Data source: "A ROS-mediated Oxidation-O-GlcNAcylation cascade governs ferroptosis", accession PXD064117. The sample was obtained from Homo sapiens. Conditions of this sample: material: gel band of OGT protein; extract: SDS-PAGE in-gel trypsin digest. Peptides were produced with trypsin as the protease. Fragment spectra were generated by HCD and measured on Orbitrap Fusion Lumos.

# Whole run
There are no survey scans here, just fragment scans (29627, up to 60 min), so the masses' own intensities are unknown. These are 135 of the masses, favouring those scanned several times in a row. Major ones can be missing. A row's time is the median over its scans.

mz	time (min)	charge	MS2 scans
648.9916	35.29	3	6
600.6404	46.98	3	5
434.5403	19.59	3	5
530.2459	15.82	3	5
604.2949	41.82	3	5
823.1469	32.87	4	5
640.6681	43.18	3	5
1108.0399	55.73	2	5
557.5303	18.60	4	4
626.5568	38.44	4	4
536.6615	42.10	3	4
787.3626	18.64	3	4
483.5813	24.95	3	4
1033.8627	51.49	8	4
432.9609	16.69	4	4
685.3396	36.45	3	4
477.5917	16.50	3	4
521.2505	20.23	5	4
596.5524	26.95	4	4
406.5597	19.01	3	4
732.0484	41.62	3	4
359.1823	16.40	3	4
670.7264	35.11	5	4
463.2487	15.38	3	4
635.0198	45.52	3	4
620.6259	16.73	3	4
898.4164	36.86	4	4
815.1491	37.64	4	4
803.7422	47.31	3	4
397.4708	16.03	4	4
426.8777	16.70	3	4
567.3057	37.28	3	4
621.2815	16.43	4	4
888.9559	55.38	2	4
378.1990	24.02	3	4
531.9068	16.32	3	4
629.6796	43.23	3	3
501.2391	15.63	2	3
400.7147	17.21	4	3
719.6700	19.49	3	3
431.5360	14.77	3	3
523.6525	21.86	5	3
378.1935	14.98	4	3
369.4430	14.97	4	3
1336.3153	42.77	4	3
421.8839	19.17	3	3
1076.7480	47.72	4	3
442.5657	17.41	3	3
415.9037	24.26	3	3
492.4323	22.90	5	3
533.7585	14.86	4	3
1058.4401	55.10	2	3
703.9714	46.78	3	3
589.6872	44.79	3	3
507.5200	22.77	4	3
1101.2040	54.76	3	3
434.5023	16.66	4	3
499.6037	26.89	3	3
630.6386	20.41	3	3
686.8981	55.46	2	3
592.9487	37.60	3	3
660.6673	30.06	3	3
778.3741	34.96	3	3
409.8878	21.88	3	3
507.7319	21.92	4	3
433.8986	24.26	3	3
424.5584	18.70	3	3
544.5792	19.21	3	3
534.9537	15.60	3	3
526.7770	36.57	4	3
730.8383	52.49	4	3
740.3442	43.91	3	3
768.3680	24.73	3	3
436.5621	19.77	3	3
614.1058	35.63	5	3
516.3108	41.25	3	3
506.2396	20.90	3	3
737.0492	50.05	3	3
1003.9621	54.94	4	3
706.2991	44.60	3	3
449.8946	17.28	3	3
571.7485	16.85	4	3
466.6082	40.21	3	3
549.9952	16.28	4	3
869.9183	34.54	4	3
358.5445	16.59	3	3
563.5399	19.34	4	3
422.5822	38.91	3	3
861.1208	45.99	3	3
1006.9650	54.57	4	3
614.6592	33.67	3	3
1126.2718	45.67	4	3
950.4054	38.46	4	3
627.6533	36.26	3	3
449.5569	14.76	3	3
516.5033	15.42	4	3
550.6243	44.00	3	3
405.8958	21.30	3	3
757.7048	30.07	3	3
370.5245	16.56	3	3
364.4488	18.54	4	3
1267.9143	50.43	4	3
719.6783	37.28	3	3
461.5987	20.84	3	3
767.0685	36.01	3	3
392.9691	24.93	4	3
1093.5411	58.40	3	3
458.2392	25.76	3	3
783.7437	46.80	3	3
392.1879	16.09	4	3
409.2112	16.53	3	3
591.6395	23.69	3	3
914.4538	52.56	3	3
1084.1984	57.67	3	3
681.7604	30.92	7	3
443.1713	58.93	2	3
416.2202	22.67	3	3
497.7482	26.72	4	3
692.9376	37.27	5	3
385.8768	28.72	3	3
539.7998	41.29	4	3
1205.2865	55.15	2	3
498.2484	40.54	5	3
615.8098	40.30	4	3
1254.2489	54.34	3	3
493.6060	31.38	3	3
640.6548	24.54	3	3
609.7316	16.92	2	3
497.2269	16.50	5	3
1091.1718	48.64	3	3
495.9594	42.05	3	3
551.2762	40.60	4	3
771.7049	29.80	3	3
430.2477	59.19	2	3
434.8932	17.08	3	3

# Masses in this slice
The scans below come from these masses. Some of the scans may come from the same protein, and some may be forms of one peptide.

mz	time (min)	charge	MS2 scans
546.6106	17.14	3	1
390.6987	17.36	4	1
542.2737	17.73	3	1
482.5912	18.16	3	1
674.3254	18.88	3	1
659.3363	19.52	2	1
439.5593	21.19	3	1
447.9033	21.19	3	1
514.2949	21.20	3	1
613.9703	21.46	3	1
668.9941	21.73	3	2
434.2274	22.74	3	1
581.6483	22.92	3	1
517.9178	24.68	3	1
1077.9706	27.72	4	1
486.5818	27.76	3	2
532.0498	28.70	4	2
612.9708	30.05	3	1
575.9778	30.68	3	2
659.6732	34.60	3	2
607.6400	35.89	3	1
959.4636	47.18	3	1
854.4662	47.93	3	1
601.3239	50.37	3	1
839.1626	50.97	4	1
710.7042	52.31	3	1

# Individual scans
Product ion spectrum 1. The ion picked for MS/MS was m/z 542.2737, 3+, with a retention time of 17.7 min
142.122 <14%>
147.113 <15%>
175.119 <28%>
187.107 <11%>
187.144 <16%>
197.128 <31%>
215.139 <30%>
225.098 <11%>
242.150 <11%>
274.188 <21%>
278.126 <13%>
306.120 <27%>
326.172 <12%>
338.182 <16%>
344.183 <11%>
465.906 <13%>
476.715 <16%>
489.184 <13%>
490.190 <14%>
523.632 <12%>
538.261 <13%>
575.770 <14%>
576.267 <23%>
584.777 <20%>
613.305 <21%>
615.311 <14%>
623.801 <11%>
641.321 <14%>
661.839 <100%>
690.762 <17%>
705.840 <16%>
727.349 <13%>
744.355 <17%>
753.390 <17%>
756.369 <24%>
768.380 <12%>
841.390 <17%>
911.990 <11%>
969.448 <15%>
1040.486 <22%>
Peptide: ITELQAQNSEHQAR
Confidence: firm
Other candidates: none
Fragment matches:
175.119 → y1
727.349 → y6
841.390 → y7
969.448 → y8
1040.486 → y9
584.777 → y10 2+
641.321 → y11 2+
705.840 → y12 2+
756.369 → y13 2+
215.139 → b2
344.183 → b3
476.715 → y8-NH3 2+
575.770 → y10-H2O 2+
576.267 → y10-NH3 2+
197.128 → b2-H2O
326.172 → b3-H2O
187.144 → a2
242.150 → internal-LQ

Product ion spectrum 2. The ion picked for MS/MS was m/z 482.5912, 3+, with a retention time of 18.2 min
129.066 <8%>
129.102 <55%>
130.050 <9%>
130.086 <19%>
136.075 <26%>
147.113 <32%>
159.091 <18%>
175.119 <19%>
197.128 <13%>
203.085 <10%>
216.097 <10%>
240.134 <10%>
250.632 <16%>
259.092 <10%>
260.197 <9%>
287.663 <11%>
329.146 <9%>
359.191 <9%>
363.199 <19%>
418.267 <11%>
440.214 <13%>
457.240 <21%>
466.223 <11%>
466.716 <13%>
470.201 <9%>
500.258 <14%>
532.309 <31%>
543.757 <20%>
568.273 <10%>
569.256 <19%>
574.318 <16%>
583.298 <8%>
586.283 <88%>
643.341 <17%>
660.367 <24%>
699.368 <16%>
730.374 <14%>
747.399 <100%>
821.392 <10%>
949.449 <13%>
Peptide: KEAQELSQNSAIK
Confidence: firm
Other candidates: none
Fragment matches:
147.113 → y1
260.197 → y2
418.267 → y4
532.309 → y5
660.367 → y6
747.399 → y7
457.240 → b4
586.283 → b5
699.368 → b6
129.102 → y1-H2O
130.086 → y1-NH3
643.341 → y6-NH3
730.374 → y7-NH3
240.134 → b2-H2O
440.214 → b4-NH3
568.273 → b5-H2O
569.256 → b5-NH3
216.097 → internal-SQ
329.146 → internal-EAQ
Likely interfering peptide: SSWHQSSFHSTR, 3+, precursor 482.89. Ions: y1 175.119, y3 363.199, y4 500.258, y7 821.392, y8 949.449

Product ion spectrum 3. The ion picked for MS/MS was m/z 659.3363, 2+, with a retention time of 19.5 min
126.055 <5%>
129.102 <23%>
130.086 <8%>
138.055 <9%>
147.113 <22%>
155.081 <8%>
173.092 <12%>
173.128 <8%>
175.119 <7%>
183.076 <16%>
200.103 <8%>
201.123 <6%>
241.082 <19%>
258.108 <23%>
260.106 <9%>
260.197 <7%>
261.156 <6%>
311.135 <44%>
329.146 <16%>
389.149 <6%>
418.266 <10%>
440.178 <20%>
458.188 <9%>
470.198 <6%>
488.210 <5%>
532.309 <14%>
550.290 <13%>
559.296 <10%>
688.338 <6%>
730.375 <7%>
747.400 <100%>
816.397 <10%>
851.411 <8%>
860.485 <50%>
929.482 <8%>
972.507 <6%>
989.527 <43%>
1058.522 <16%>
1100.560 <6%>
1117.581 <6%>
Relative to scan 2, this peptide measures about 128.09 Da lighter. The peaks in common include that scan's y1, y2, y4, y5 and y7. Shifted by that mass: scan 2's b4 to 329.146 (b3 here), b5 to 458.188 (b4 here).
Peptide: EAQELSQNSAIK
Confidence: firm
Other candidates: none
Fragment matches:
147.113 → y1
260.197 → y2
418.266 → y4
532.309 → y5
747.400 → y7
860.485 → y8
989.527 → y9
1117.581 → y10
559.296 → y10 2+
329.146 → b3
458.188 → b4
129.102 → y1-H2O
130.086 → y1-NH3
730.375 → y7-NH3
972.507 → y9-NH3
1100.560 → y10-NH3
550.290 → y10-H2O 2+
183.076 → b2-H2O
311.135 → b3-H2O
440.178 → b4-H2O
173.092 → a2
173.128 → internal-LS-CO
200.103 → internal-AQ
201.123 → internal-LS
258.108 → internal-QE

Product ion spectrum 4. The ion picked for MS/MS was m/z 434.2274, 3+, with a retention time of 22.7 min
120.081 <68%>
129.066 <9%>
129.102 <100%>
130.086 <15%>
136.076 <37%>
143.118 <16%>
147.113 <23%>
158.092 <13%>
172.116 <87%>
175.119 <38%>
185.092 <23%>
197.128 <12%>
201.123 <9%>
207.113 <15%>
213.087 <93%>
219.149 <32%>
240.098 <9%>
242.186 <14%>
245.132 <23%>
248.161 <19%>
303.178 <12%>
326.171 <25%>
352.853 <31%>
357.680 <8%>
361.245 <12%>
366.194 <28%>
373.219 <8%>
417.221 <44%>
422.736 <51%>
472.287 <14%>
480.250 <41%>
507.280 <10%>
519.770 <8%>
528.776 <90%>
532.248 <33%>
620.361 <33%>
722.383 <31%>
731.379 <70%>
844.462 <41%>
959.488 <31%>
Peptide: MLPDLKADNQR
Confidence: firm
Other candidates: none
Fragment matches:
175.119 → y1
303.178 → y2
417.221 → y3
532.248 → y4
731.379 → y6
366.194 → y6 2+
844.462 → y7
422.736 → y7 2+
959.488 → y8
480.250 → y8 2+
528.776 → y9 2+
352.853 → y9 3+
245.132 → b2
158.092 → y1-NH3
357.680 → y6-NH3 2+
519.770 → y9-H2O 2+
185.092 → internal-PD-CO
213.087 → internal-PD
242.186 → internal-LK
326.171 → internal-LPD

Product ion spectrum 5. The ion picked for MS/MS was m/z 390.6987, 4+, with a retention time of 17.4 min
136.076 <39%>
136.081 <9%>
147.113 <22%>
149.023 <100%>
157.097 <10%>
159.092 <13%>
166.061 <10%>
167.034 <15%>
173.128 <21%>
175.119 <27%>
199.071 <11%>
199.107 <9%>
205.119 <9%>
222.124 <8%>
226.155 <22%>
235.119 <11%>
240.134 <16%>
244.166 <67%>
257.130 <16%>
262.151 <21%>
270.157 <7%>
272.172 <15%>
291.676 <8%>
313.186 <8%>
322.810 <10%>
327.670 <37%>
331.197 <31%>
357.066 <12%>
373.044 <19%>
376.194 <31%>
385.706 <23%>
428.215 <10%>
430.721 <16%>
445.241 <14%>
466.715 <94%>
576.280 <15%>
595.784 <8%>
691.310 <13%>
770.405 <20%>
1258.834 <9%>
Peptide: KKAEPSEVDMNSPK
Confidence: firm
Other candidates: none
Fragment matches:
147.113 → y1
244.166 → y2
331.197 → y3
445.241 → y4
576.280 → y5
691.310 → y6
770.405 → b7
385.706 → b7 2+
226.155 → y2-H2O
313.186 → y3-H2O
157.097 → y3-H2O 2+
428.215 → y4-NH3

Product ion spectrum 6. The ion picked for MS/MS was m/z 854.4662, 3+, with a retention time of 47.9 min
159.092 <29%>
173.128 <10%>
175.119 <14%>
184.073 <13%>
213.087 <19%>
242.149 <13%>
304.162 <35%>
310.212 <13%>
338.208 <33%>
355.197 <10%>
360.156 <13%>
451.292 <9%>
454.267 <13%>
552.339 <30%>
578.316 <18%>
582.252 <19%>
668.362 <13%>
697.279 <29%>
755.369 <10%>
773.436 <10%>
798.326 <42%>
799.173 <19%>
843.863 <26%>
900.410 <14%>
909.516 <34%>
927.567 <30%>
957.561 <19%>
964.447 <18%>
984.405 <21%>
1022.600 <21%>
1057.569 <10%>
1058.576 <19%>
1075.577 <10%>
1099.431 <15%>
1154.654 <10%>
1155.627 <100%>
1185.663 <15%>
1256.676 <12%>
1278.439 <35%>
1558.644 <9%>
Peptide: AASVRPVLDIYSASGM(ox)PLASLLWK
Confidence: tentative
Other candidates: none
Fragment matches:
927.567 → y8
909.516 → b9
1022.600 → b10
1185.663 → b11
1057.569 → y9-NH3
1154.654 → y11-CH4SO
159.092 → imm(W)

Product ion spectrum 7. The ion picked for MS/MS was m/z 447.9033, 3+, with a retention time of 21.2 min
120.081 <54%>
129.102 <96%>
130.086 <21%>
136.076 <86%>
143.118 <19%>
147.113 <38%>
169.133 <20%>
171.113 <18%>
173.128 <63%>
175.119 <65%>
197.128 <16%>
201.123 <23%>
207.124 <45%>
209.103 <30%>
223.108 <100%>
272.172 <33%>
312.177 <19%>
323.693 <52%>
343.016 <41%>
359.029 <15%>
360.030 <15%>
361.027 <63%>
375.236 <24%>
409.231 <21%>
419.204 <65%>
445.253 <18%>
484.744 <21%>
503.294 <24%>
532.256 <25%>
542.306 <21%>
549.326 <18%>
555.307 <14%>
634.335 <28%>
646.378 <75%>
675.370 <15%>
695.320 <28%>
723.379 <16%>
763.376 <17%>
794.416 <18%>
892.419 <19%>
Peptide: HALKEEMQSLR
Confidence: good
Other candidates: none
Fragment matches:
175.119 → y1
375.236 → y3
503.294 → y4
634.335 → y5
763.376 → y6
892.419 → y7
209.103 → b2

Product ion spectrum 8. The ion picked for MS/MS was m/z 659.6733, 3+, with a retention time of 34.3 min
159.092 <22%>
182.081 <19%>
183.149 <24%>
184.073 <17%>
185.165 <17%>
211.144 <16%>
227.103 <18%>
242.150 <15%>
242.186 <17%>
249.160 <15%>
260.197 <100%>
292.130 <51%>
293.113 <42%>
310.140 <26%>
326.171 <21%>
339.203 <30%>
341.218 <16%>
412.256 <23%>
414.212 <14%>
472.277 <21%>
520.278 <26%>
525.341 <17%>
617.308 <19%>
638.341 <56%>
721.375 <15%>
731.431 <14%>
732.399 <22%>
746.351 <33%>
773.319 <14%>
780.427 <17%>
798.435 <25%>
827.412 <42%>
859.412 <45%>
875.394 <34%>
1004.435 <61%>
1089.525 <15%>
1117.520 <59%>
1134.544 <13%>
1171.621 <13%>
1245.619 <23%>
Peptide: RISEMEEELKM(ox)LPDLK
Confidence: firm
Other candidates: none
Fragment matches:
260.197 → y2
472.277 → y4
732.399 → y6
617.308 → b5
746.351 → b6
875.394 → b7
1004.435 → b8
1117.520 → b9
1245.619 → b10
859.412 → b14 2+
242.186 → y2-H2O
1089.525 → a9
638.341 → p-CH4SO 3+
326.171 → internal-LPD

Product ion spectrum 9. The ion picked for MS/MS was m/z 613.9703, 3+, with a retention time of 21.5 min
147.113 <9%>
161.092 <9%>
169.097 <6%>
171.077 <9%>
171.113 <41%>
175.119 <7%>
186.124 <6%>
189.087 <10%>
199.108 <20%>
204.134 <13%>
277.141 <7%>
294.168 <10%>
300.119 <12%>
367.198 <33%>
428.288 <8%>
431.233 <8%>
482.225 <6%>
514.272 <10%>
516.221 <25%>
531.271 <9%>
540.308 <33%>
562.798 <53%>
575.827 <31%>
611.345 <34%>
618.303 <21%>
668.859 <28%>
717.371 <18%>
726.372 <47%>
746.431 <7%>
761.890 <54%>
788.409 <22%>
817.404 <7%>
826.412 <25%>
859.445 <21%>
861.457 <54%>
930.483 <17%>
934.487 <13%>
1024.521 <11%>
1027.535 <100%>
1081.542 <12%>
Peptide: TSEADDAAGAAAAAARPAPR
Confidence: good
Other candidates: none
Fragment matches:
175.119 → y1
540.308 → y12 2+
575.827 → y13 2+
611.345 → y14 2+
668.859 → y15 2+
726.372 → y16 2+
761.890 → y17 2+
826.412 → y18 2+
189.087 → b2
717.371 → y16-H2O 2+
817.404 → y18-H2O 2+
171.077 → b2-H2O
300.119 → b3-H2O
161.092 → a2

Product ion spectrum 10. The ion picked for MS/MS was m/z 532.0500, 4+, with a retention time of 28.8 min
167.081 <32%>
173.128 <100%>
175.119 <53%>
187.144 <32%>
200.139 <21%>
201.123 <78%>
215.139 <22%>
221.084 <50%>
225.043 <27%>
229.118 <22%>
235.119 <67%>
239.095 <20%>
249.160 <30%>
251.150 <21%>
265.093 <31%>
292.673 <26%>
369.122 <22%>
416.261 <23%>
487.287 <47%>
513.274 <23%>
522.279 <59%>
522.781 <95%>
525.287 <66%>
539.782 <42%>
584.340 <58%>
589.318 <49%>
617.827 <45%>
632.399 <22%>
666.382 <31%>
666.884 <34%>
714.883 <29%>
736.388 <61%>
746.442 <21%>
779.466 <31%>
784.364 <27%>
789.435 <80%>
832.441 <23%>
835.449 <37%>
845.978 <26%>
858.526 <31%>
Peptide: SLPHLPGTPRPTSSLPPGSVK
Confidence: good
Other candidates: none
Fragment matches:
487.287 → y5
584.340 → y6
292.673 → y6 2+
789.435 → y16 2+
845.978 → y17 2+
201.123 → b2
714.883 → b14 2+
173.128 → a2

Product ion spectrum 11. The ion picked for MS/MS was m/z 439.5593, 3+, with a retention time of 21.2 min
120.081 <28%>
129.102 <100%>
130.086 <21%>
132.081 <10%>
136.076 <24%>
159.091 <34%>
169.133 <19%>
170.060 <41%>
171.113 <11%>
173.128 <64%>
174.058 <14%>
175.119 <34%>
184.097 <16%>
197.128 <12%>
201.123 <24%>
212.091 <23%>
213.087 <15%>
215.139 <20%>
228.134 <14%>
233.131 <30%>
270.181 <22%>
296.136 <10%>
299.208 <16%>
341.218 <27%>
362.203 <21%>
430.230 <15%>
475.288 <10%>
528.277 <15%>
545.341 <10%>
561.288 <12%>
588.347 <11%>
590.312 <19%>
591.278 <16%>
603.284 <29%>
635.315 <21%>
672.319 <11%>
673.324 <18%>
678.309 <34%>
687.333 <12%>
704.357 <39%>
Peptide: M(ox)LPDLKADNQR
Confidence: tentative
Other candidates: none
Fragment matches:
175.119 → y1
603.284 → y5
197.128 → b2-CH4SO
233.131 → a2

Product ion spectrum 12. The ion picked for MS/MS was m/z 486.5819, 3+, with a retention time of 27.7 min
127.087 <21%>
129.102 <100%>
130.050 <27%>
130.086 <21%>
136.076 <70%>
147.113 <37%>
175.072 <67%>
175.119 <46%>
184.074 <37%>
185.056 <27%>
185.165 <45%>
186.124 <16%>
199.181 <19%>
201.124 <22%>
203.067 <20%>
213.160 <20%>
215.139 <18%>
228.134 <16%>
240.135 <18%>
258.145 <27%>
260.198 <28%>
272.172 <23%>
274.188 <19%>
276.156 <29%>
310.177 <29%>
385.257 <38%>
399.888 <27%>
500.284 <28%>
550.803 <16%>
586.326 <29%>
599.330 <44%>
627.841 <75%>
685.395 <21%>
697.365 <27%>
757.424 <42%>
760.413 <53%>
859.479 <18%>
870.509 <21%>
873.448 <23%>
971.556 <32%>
Peptide: DSGPETLEKDLPR via the M+1 peak
Confidence: firm
Other candidates: none
Fragment matches:
175.119 → y1
272.172 → y2
385.257 → y3
500.284 → y4
757.424 → y6
870.509 → y7
971.556 → y8
550.803 → y9 2+
599.330 → y10 2+
399.888 → y10 3+
627.841 → y11 2+
203.067 → b2
185.056 → b2-H2O
175.072 → a2

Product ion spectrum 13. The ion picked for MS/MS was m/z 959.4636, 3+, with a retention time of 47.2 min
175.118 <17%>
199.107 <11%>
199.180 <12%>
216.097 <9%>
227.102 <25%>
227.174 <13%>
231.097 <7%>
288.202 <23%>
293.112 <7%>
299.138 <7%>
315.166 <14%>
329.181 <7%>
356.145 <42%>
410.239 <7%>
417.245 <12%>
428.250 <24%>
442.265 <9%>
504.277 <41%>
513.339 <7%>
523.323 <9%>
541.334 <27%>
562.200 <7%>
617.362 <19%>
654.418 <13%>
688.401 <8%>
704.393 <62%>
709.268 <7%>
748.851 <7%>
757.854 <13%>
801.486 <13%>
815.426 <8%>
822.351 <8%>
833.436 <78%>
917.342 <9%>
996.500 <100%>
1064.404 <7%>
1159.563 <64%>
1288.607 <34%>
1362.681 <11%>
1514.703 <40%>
Peptide: ILSQVLFTETDDPEEYYESLSELR
Confidence: firm
Other candidates: none
Fragment matches:
175.118 → y1
288.202 → y2
417.245 → y3
504.277 → y4
617.362 → y5
704.393 → y6
833.436 → y7
996.500 → y8
1159.563 → y9
1288.607 → y10
1514.703 → y12
757.854 → y12 2+
227.174 → b2
442.265 → b4
541.334 → b5
654.418 → b6
801.486 → b7
1362.681 → b12
815.426 → y7-H2O
748.851 → y12-H2O 2+
523.323 → b5-H2O
199.180 → a2
513.339 → a5
199.107 → internal-PE-CO
216.097 → internal-SQ
227.102 → internal-PE
231.097 → internal-TE
293.112 → internal-EY
315.166 → internal-SQV
329.181 → internal-LSQ
356.145 → internal-PEE
428.250 → internal-LSQV

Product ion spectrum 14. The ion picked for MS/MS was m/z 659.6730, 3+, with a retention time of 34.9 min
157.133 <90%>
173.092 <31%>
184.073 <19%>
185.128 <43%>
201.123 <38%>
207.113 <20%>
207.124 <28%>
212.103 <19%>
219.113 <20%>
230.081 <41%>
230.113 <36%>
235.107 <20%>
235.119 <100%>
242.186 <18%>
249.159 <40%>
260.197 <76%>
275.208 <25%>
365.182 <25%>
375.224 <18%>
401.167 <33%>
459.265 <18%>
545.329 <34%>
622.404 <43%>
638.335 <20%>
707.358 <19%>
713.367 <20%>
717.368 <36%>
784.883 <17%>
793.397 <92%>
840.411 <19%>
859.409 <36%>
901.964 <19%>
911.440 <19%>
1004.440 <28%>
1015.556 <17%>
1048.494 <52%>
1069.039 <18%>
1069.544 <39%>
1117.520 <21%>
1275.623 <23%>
The same precursor as scan 8. Recurring here: that scan's b8, b9, b14 2+ and y2.
Peptide: RISEMEEELKM(ox)LPDLK
Confidence: good
Other candidates: none
Fragment matches:
260.197 → y2
375.224 → y3
1004.440 → b8
1117.520 → b9
859.409 → b14 2+
242.186 → y2-H2O
Likely interfering peptide: TAGYPNVNIHNFTTSWR, 3+, precursor 659.99. Ions: b2 173.092, b3 230.113, y7 911.440, y8 1048.494, y10 1275.623

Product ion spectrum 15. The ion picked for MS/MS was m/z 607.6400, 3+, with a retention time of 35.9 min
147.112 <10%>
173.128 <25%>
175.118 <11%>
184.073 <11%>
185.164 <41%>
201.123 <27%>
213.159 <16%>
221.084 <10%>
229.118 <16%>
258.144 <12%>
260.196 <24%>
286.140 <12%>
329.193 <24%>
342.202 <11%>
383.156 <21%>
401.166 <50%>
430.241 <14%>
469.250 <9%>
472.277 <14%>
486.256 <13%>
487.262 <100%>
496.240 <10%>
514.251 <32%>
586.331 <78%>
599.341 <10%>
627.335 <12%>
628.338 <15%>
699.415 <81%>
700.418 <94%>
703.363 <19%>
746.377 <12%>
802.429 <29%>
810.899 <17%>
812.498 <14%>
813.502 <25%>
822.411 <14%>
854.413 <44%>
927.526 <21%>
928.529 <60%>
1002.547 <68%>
Peptide: ISEMEEELKM(ox)LPDLK
Confidence: tentative
Other candidates: ISEM(ox)EEELKMLPDLK (speculative)
Fragment matches (first sequence):
147.112 → y1
260.196 → y2
472.277 → y4
746.377 → y12 2+
810.899 → y13 2+
854.413 → y14 2+
201.123 → b2
822.411 → y14-CH4SO 2+
173.128 → a2

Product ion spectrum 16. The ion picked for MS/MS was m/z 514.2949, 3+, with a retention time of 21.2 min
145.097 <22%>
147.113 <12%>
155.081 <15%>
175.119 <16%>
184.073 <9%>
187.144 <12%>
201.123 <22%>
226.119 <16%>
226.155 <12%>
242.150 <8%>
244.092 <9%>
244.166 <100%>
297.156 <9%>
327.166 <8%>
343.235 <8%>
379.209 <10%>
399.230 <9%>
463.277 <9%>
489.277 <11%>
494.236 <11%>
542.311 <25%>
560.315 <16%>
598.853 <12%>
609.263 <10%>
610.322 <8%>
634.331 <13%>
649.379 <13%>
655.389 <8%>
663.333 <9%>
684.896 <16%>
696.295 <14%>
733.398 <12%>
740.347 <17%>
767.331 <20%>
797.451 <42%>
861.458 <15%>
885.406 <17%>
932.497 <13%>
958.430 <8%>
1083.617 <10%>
Peptide: ATATISAKPQITNPK
Confidence: firm
Other candidates: none
Fragment matches:
147.113 → y1
244.166 → y2
797.451 → y7
399.230 → y7 2+
463.277 → y8 2+
1083.617 → y10
542.311 → y10 2+
598.853 → y11 2+
649.379 → y12 2+
684.896 → y13 2+
226.155 → y2-H2O
155.081 → b2-H2O
226.119 → b3-H2O
327.166 → b4-H2O
145.097 → a2
201.123 → internal-IS
242.150 → internal-QI

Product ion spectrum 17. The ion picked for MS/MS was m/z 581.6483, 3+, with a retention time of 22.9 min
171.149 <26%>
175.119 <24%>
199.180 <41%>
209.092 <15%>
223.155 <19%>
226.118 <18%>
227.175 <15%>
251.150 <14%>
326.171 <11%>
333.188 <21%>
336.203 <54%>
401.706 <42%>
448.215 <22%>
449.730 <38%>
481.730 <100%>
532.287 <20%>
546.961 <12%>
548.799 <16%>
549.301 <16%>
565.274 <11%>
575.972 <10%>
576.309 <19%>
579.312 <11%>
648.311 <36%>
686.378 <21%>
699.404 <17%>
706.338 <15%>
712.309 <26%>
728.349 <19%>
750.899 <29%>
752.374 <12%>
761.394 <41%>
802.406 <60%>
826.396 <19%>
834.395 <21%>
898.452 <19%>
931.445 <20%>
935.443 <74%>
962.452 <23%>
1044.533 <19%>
Peptide: NKETLIIEPEKN(deam)ASR
Confidence: firm
Other candidates: none
Fragment matches:
175.119 → y1
333.188 → y3
448.215 → y4
576.309 → y5
802.406 → y7
401.706 → y7 2+
931.445 → y8
1044.533 → y9
579.312 → y10 2+
686.378 → y12 2+
750.899 → y13 2+
699.404 → b6
226.118 → b2-NH3
575.972 → p-NH3 3+

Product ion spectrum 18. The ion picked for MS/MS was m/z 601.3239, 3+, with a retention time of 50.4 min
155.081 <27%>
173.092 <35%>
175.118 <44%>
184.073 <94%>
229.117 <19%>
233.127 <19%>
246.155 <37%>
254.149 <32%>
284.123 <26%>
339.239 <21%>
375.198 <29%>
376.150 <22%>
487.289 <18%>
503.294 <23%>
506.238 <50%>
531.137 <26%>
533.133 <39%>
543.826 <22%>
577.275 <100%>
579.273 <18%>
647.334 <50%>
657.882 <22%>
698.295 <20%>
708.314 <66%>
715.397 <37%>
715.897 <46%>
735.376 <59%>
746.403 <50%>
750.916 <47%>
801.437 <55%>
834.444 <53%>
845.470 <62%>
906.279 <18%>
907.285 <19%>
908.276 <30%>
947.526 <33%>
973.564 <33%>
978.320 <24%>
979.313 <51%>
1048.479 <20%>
Peptide: EATADDLIKVVEELTR
Confidence: firm
Other candidates: none
Fragment matches:
175.118 → y1
647.334 → y5
746.403 → y6
845.470 → y7
973.564 → y8
487.289 → y8 2+
543.826 → y9 2+
657.882 → y11 2+
715.397 → y12 2+
750.916 → y13 2+
801.437 → y14 2+
284.123 → b3-H2O
698.295 → b7-H2O
173.092 → a2
715.897 → y12 2+ M+1

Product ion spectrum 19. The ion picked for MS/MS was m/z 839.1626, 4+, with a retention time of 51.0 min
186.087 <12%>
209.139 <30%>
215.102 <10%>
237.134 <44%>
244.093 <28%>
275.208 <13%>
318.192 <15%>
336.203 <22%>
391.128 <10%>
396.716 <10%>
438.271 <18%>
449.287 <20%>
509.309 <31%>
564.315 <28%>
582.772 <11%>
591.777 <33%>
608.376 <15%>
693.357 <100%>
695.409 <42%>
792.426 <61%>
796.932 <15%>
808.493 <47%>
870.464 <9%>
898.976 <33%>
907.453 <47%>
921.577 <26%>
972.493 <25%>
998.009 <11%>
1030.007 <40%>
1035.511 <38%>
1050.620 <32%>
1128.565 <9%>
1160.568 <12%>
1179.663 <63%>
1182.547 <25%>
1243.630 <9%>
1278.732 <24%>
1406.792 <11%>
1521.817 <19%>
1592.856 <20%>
Peptide: HVVLDEVDQM(ox)LDM(ox)GFADQVEEILSVAYKK
Confidence: firm
Other candidates: none
Fragment matches:
275.208 → y2
438.271 → y3
509.309 → y4
608.376 → y5
695.409 → y6
808.493 → y7
921.577 → y8
1050.620 → y9
1179.663 → y10
1278.732 → y11
1406.792 → y12
1521.817 → y13
1592.856 → y14
796.932 → y14 2+
870.464 → y15 2+
898.976 → y16 2+
972.493 → y17 2+
1030.007 → y18 2+
237.134 → b2
336.203 → b3
449.287 → b4
564.315 → b5
693.357 → b6
792.426 → b7
396.716 → b7 2+
907.453 → b8
1035.511 → b9
1182.547 → b10
591.777 → b10 2+
998.009 → y18-CH4SO 2+
318.192 → b3-H2O
582.772 → b10-H2O 2+
209.139 → a2
215.102 → internal-VD
244.093 → internal-DQ
391.128 → internal-DQM(ox)

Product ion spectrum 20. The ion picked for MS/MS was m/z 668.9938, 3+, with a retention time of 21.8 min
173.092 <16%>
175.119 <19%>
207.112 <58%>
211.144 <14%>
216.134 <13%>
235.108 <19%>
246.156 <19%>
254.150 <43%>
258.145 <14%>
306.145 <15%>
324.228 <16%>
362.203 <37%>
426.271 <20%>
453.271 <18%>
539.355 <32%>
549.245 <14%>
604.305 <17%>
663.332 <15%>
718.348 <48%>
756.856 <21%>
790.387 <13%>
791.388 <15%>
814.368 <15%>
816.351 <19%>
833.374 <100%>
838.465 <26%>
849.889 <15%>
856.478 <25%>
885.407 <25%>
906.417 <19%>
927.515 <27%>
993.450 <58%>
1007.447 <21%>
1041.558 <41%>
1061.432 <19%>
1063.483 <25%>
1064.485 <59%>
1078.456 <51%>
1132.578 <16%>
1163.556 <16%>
Peptide: KSPLIESTANMDNNQSQK
Confidence: firm
Other candidates: none
Fragment matches:
362.203 → y3
604.305 → y5
718.348 → y6
833.374 → y7
1078.456 → y9
216.134 → b2
426.271 → b4
539.355 → b5
856.478 → b8
927.515 → b9
1041.558 → b10
258.145 → y2-NH3
173.092 → y3-NH3 2+
816.351 → y7-NH3
1061.432 → y9-NH3
838.465 → b8-H2O
211.144 → internal-PL
324.228 → internal-PLI
453.271 → internal-PLIE

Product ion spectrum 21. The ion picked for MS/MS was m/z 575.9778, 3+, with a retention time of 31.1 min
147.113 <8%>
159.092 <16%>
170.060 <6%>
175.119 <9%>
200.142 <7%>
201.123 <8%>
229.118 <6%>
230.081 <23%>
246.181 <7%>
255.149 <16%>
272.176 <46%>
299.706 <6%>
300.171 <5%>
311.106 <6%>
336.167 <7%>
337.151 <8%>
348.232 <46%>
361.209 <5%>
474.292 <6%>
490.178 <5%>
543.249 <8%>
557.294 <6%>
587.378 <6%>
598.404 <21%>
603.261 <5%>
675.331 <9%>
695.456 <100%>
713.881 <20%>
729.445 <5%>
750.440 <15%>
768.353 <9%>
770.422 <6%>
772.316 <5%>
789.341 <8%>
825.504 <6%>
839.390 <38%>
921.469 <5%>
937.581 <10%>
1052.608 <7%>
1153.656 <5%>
Peptide: WIGSETDLEPPVVKR
Confidence: firm
Other candidates: none
Fragment matches:
175.119 → y1
598.404 → y5
299.706 → y5 2+
695.456 → y6
348.232 → y6 2+
937.581 → y8
1052.608 → y9
1153.656 → y10
713.881 → y13 2+
770.422 → y14 2+
300.171 → b2
789.341 → b7
272.176 → a2
201.123 → internal-DL-CO
229.118 → internal-DL
159.092 → imm(W)

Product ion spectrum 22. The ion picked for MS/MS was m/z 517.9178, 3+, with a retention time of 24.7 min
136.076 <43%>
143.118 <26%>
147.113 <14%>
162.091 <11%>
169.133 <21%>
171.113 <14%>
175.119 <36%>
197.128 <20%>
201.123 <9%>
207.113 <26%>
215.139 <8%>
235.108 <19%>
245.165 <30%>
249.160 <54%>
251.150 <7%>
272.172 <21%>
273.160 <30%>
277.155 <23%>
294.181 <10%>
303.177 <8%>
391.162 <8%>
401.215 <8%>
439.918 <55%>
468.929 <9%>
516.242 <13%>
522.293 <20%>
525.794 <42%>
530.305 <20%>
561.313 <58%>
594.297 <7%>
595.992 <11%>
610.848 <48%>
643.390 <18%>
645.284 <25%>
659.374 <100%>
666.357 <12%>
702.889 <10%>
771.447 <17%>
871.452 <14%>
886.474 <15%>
Peptide: STLHNWM(ox)SEFKR
Confidence: tentative
Other candidates: none
Fragment matches:
175.119 → y1
666.357 → y5
561.313 → y4-H2O
Likely interfering peptide: YLLEDEPR, 2+, precursor 517.76. Ions: y2 272.172, b2 277.155, y3 401.215, y4 516.242, y5 645.284, y7 871.452

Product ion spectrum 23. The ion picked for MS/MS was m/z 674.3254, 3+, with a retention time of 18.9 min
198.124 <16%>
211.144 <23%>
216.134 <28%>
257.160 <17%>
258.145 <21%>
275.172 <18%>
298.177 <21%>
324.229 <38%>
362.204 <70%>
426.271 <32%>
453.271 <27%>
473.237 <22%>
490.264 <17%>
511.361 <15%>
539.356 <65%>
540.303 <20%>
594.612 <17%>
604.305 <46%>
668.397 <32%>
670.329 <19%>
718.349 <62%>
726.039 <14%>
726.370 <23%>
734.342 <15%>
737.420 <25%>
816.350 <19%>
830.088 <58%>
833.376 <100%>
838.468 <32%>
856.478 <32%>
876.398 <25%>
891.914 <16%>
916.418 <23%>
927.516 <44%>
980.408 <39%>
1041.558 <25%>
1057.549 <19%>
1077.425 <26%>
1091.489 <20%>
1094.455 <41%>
Against scan 20, this peptide measures about 15.99 Da heavier. Shared peaks include scan 20's b5, b8, b9, b10, y3, y5, y6 and y7. Moved by the same mass: that scan's y9 to 1094.455.
Peptide: KSPLIESTANM(ox)DNNQSQK
Confidence: firm
Other candidates: none
Fragment matches:
275.172 → y2
362.204 → y3
490.264 → y4
604.305 → y5
718.349 → y6
833.376 → y7
980.408 → y8
1094.455 → y9
216.134 → b2
426.271 → b4
539.356 → b5
668.397 → b6
856.478 → b8
927.516 → b9
1041.558 → b10
257.160 → y2-H2O
258.145 → y2-NH3
473.237 → y4-NH3
816.350 → y7-NH3
916.418 → y8-CH4SO
1077.425 → y9-NH3
198.124 → b2-H2O
737.420 → b7-H2O
838.468 → b8-H2O
511.361 → a5
211.144 → internal-PL
298.177 → internal-SPL
324.229 → internal-PLI
453.271 → internal-PLIE
540.303 → internal-PLIES

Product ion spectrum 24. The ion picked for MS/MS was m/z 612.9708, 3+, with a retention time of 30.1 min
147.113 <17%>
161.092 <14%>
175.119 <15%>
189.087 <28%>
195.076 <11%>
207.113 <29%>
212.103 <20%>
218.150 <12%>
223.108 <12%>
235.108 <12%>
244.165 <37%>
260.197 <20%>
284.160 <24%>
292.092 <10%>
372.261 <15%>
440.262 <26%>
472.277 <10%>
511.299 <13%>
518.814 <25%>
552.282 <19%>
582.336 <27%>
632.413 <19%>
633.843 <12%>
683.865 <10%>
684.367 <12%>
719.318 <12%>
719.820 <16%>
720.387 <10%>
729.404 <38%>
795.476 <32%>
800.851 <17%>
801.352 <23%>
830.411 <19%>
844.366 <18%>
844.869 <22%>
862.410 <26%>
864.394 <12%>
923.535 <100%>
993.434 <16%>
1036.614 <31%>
Peptide: ISEM(ox)EEELKM(ox)LPDLK
Confidence: good
Other candidates: none
Fragment matches:
147.113 → y1
260.197 → y2
472.277 → y4
862.410 → y14 2+
830.411 → y14-CH4SO 2+

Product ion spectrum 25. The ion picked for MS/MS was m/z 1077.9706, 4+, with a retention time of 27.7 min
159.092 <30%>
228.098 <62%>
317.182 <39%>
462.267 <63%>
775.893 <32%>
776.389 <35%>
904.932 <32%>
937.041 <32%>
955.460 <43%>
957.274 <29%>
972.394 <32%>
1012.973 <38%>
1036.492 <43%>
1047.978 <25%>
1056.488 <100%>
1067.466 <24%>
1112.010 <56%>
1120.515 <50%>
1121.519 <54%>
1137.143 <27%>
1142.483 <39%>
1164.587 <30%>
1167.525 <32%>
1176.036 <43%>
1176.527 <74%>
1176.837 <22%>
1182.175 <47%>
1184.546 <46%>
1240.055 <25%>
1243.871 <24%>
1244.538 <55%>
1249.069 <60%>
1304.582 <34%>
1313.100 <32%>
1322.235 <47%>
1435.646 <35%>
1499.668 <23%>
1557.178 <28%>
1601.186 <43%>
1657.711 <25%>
Peptide: STGVSFWTQDSDENEQEQQSDTEEGSNKKETQTDSISR via the M+1 peak
Confidence: good
Other candidates: none
Fragment matches:
462.267 → y4
1036.492 → y9
1164.587 → y10
775.893 → y14 2+
904.932 → y16 2+
955.460 → y17 2+
1012.973 → y18 2+
1056.488 → y19 2+
1120.515 → y20 2+
1184.546 → y21 2+
1249.069 → y22 2+
1313.100 → y23 2+
1657.711 → y29 2+
1243.871 → y32 3+
1244.538 → b33 3+
1047.978 → y19-NH3 2+
1112.010 → y20-NH3 2+
1176.036 → y21-NH3 2+
1240.055 → y22-H2O 2+
1304.582 → y23-NH3 2+
228.098 → b3-H2O
159.092 → imm(W)
776.389 → y14 2+ M+1

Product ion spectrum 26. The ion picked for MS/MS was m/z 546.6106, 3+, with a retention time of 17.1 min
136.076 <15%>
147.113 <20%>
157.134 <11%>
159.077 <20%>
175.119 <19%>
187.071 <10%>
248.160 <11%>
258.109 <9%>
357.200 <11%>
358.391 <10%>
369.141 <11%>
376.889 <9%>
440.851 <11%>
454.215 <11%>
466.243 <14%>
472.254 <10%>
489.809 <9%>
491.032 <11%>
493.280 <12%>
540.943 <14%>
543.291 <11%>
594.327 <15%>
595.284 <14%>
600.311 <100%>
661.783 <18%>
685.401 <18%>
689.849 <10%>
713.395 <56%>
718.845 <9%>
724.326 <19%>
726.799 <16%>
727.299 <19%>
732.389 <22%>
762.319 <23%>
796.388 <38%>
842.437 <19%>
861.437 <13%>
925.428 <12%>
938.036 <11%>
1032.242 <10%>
Peptide: LRSDAGLESDTAM(ox)KK
Confidence: firm
Other candidates: none
Fragment matches:
147.113 → y1
493.280 → y4
594.327 → y5
796.388 → y7
925.428 → y8
472.254 → b4
543.291 → b5
600.311 → b6
713.395 → b7
357.200 → b7 2+
842.437 → b8
732.389 → y7-CH4SO
861.437 → y8-CH4SO
454.215 → y8-H2O 2+
685.401 → a7
159.077 → internal-DA-CO
187.071 → internal-DA

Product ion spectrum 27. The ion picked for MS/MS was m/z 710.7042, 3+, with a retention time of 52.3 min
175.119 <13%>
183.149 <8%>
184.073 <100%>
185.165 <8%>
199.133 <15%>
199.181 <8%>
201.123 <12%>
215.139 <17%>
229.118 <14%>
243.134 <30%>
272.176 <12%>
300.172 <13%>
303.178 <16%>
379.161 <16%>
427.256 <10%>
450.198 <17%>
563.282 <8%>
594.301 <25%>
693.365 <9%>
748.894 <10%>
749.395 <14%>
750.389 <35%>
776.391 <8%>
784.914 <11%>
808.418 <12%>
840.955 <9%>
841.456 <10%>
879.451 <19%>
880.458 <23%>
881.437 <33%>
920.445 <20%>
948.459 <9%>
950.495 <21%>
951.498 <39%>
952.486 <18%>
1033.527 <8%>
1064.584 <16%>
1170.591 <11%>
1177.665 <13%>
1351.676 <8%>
Peptide: GAVEALAAALAHISGATSVDQR with a sodium ion in place of a proton (+21.982 Da); the site is not settled
Confidence: tentative
Other candidates: none
Fragment matches:
175.119 → y1
303.178 → y2
920.445 → y9
1033.527 → y10
1170.591 → y11
748.894 → y15 2+
840.955 → y17 2+
379.161 → b4
450.198 → b5
563.282 → b6
776.391 → b9
749.395 → y15 2+ M+1
841.456 → y17 2+ M+1

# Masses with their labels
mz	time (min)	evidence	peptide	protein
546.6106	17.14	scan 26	LRSDAGLESDTAM(ox)KK	DDX21
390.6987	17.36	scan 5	KKAEPSEVDMNSPK	DDX21
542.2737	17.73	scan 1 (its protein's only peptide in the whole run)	ITELQAQNSEHQAR	PIBF1 (rests on one peptide)
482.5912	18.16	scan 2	KEAQELSQNSAIK	DDX21
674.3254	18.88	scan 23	KSPLIESTANM(ox)DNNQSQK	PPP1R12A
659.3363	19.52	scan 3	EAQELSQNSAIK	DDX21
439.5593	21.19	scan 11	M(ox)LPDLKADNQR (uncertain)	PPP1R12A, if the peptide is right
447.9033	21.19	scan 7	HALKEEMQSLR	JMY
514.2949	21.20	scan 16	ATATISAKPQITNPK	WBP11
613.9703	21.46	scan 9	TSEADDAAGAAAAAARPAPR	JMY
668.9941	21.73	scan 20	KSPLIESTANMDNNQSQK	PPP1R12A
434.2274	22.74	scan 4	MLPDLKADNQR	PPP1R12A
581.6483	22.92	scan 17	NKETLIIEPEKN(deam)ASR	PPP1R12A
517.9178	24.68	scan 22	STLHNWM(ox)SEFKR (uncertain)	SMARCA5, if the peptide is right
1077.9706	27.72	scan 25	STGVSFWTQDSDENEQEQQSDTEEGSNKKETQTDSISR via the M+1 peak	PPP1R12A
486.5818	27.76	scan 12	DSGPETLEKDLPR via the M+1 peak	JMY
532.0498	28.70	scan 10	SLPHLPGTPRPTSSLPPGSVK	MAP7
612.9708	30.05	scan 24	ISEM(ox)EEELKM(ox)LPDLK	PPP1R12A
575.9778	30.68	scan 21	WIGSETDLEPPVVKR	PPP1R12A
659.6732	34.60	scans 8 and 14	RISEMEEELKM(ox)LPDLK	PPP1R12A
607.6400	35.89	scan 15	ISEMEEELKM(ox)LPDLK (site uncertain)	PPP1R12A
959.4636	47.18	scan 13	ILSQVLFTETDDPEEYYESLSELR	JMY
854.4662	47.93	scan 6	AASVRPVLDIYSASGM(ox)PLASLLWK (uncertain)	VPS16, if the peptide is right
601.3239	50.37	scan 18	EATADDLIKVVEELTR	DDB1
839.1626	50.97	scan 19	HVVLDEVDQM(ox)LDM(ox)GFADQVEEILSVAYKK	DDX21
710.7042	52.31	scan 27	GAVEALAAALAHISGATSVDQR and a sodium ion in place of a proton (+21.982 Da), position not fixed by the fragments (only a guess)	DDX21, if the peptide is right

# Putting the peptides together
- Scans 2, 3, 5, 19 and 26: 5 peptides of Nucleolar RNA helicase 2 (DDX21, Q9NR30). These scans cover residues 5-19, 60-73, 335-363 and 449-461 of its 783 residues. Scan 27 may belong here too.
- Scans 4, 8, 14, 15, 17, 20, 21, 23, 24 and 25: 7 peptides of Protein phosphatase 1 regulatory subunit 12A (PPP1R12A, O14974). These scans cover residues 17-31, 298-315, 319-333, 852-889 and 993-1013 of its 1030 residues. Scan 11 may belong here too.
- Scans 7, 9, 12 and 13: 4 peptides of Junction-mediating and -regulatory protein (JMY, Q8N9B5). These scans cover residues 154-173, 304-327, 504-514 and 831-843 of its 988 residues.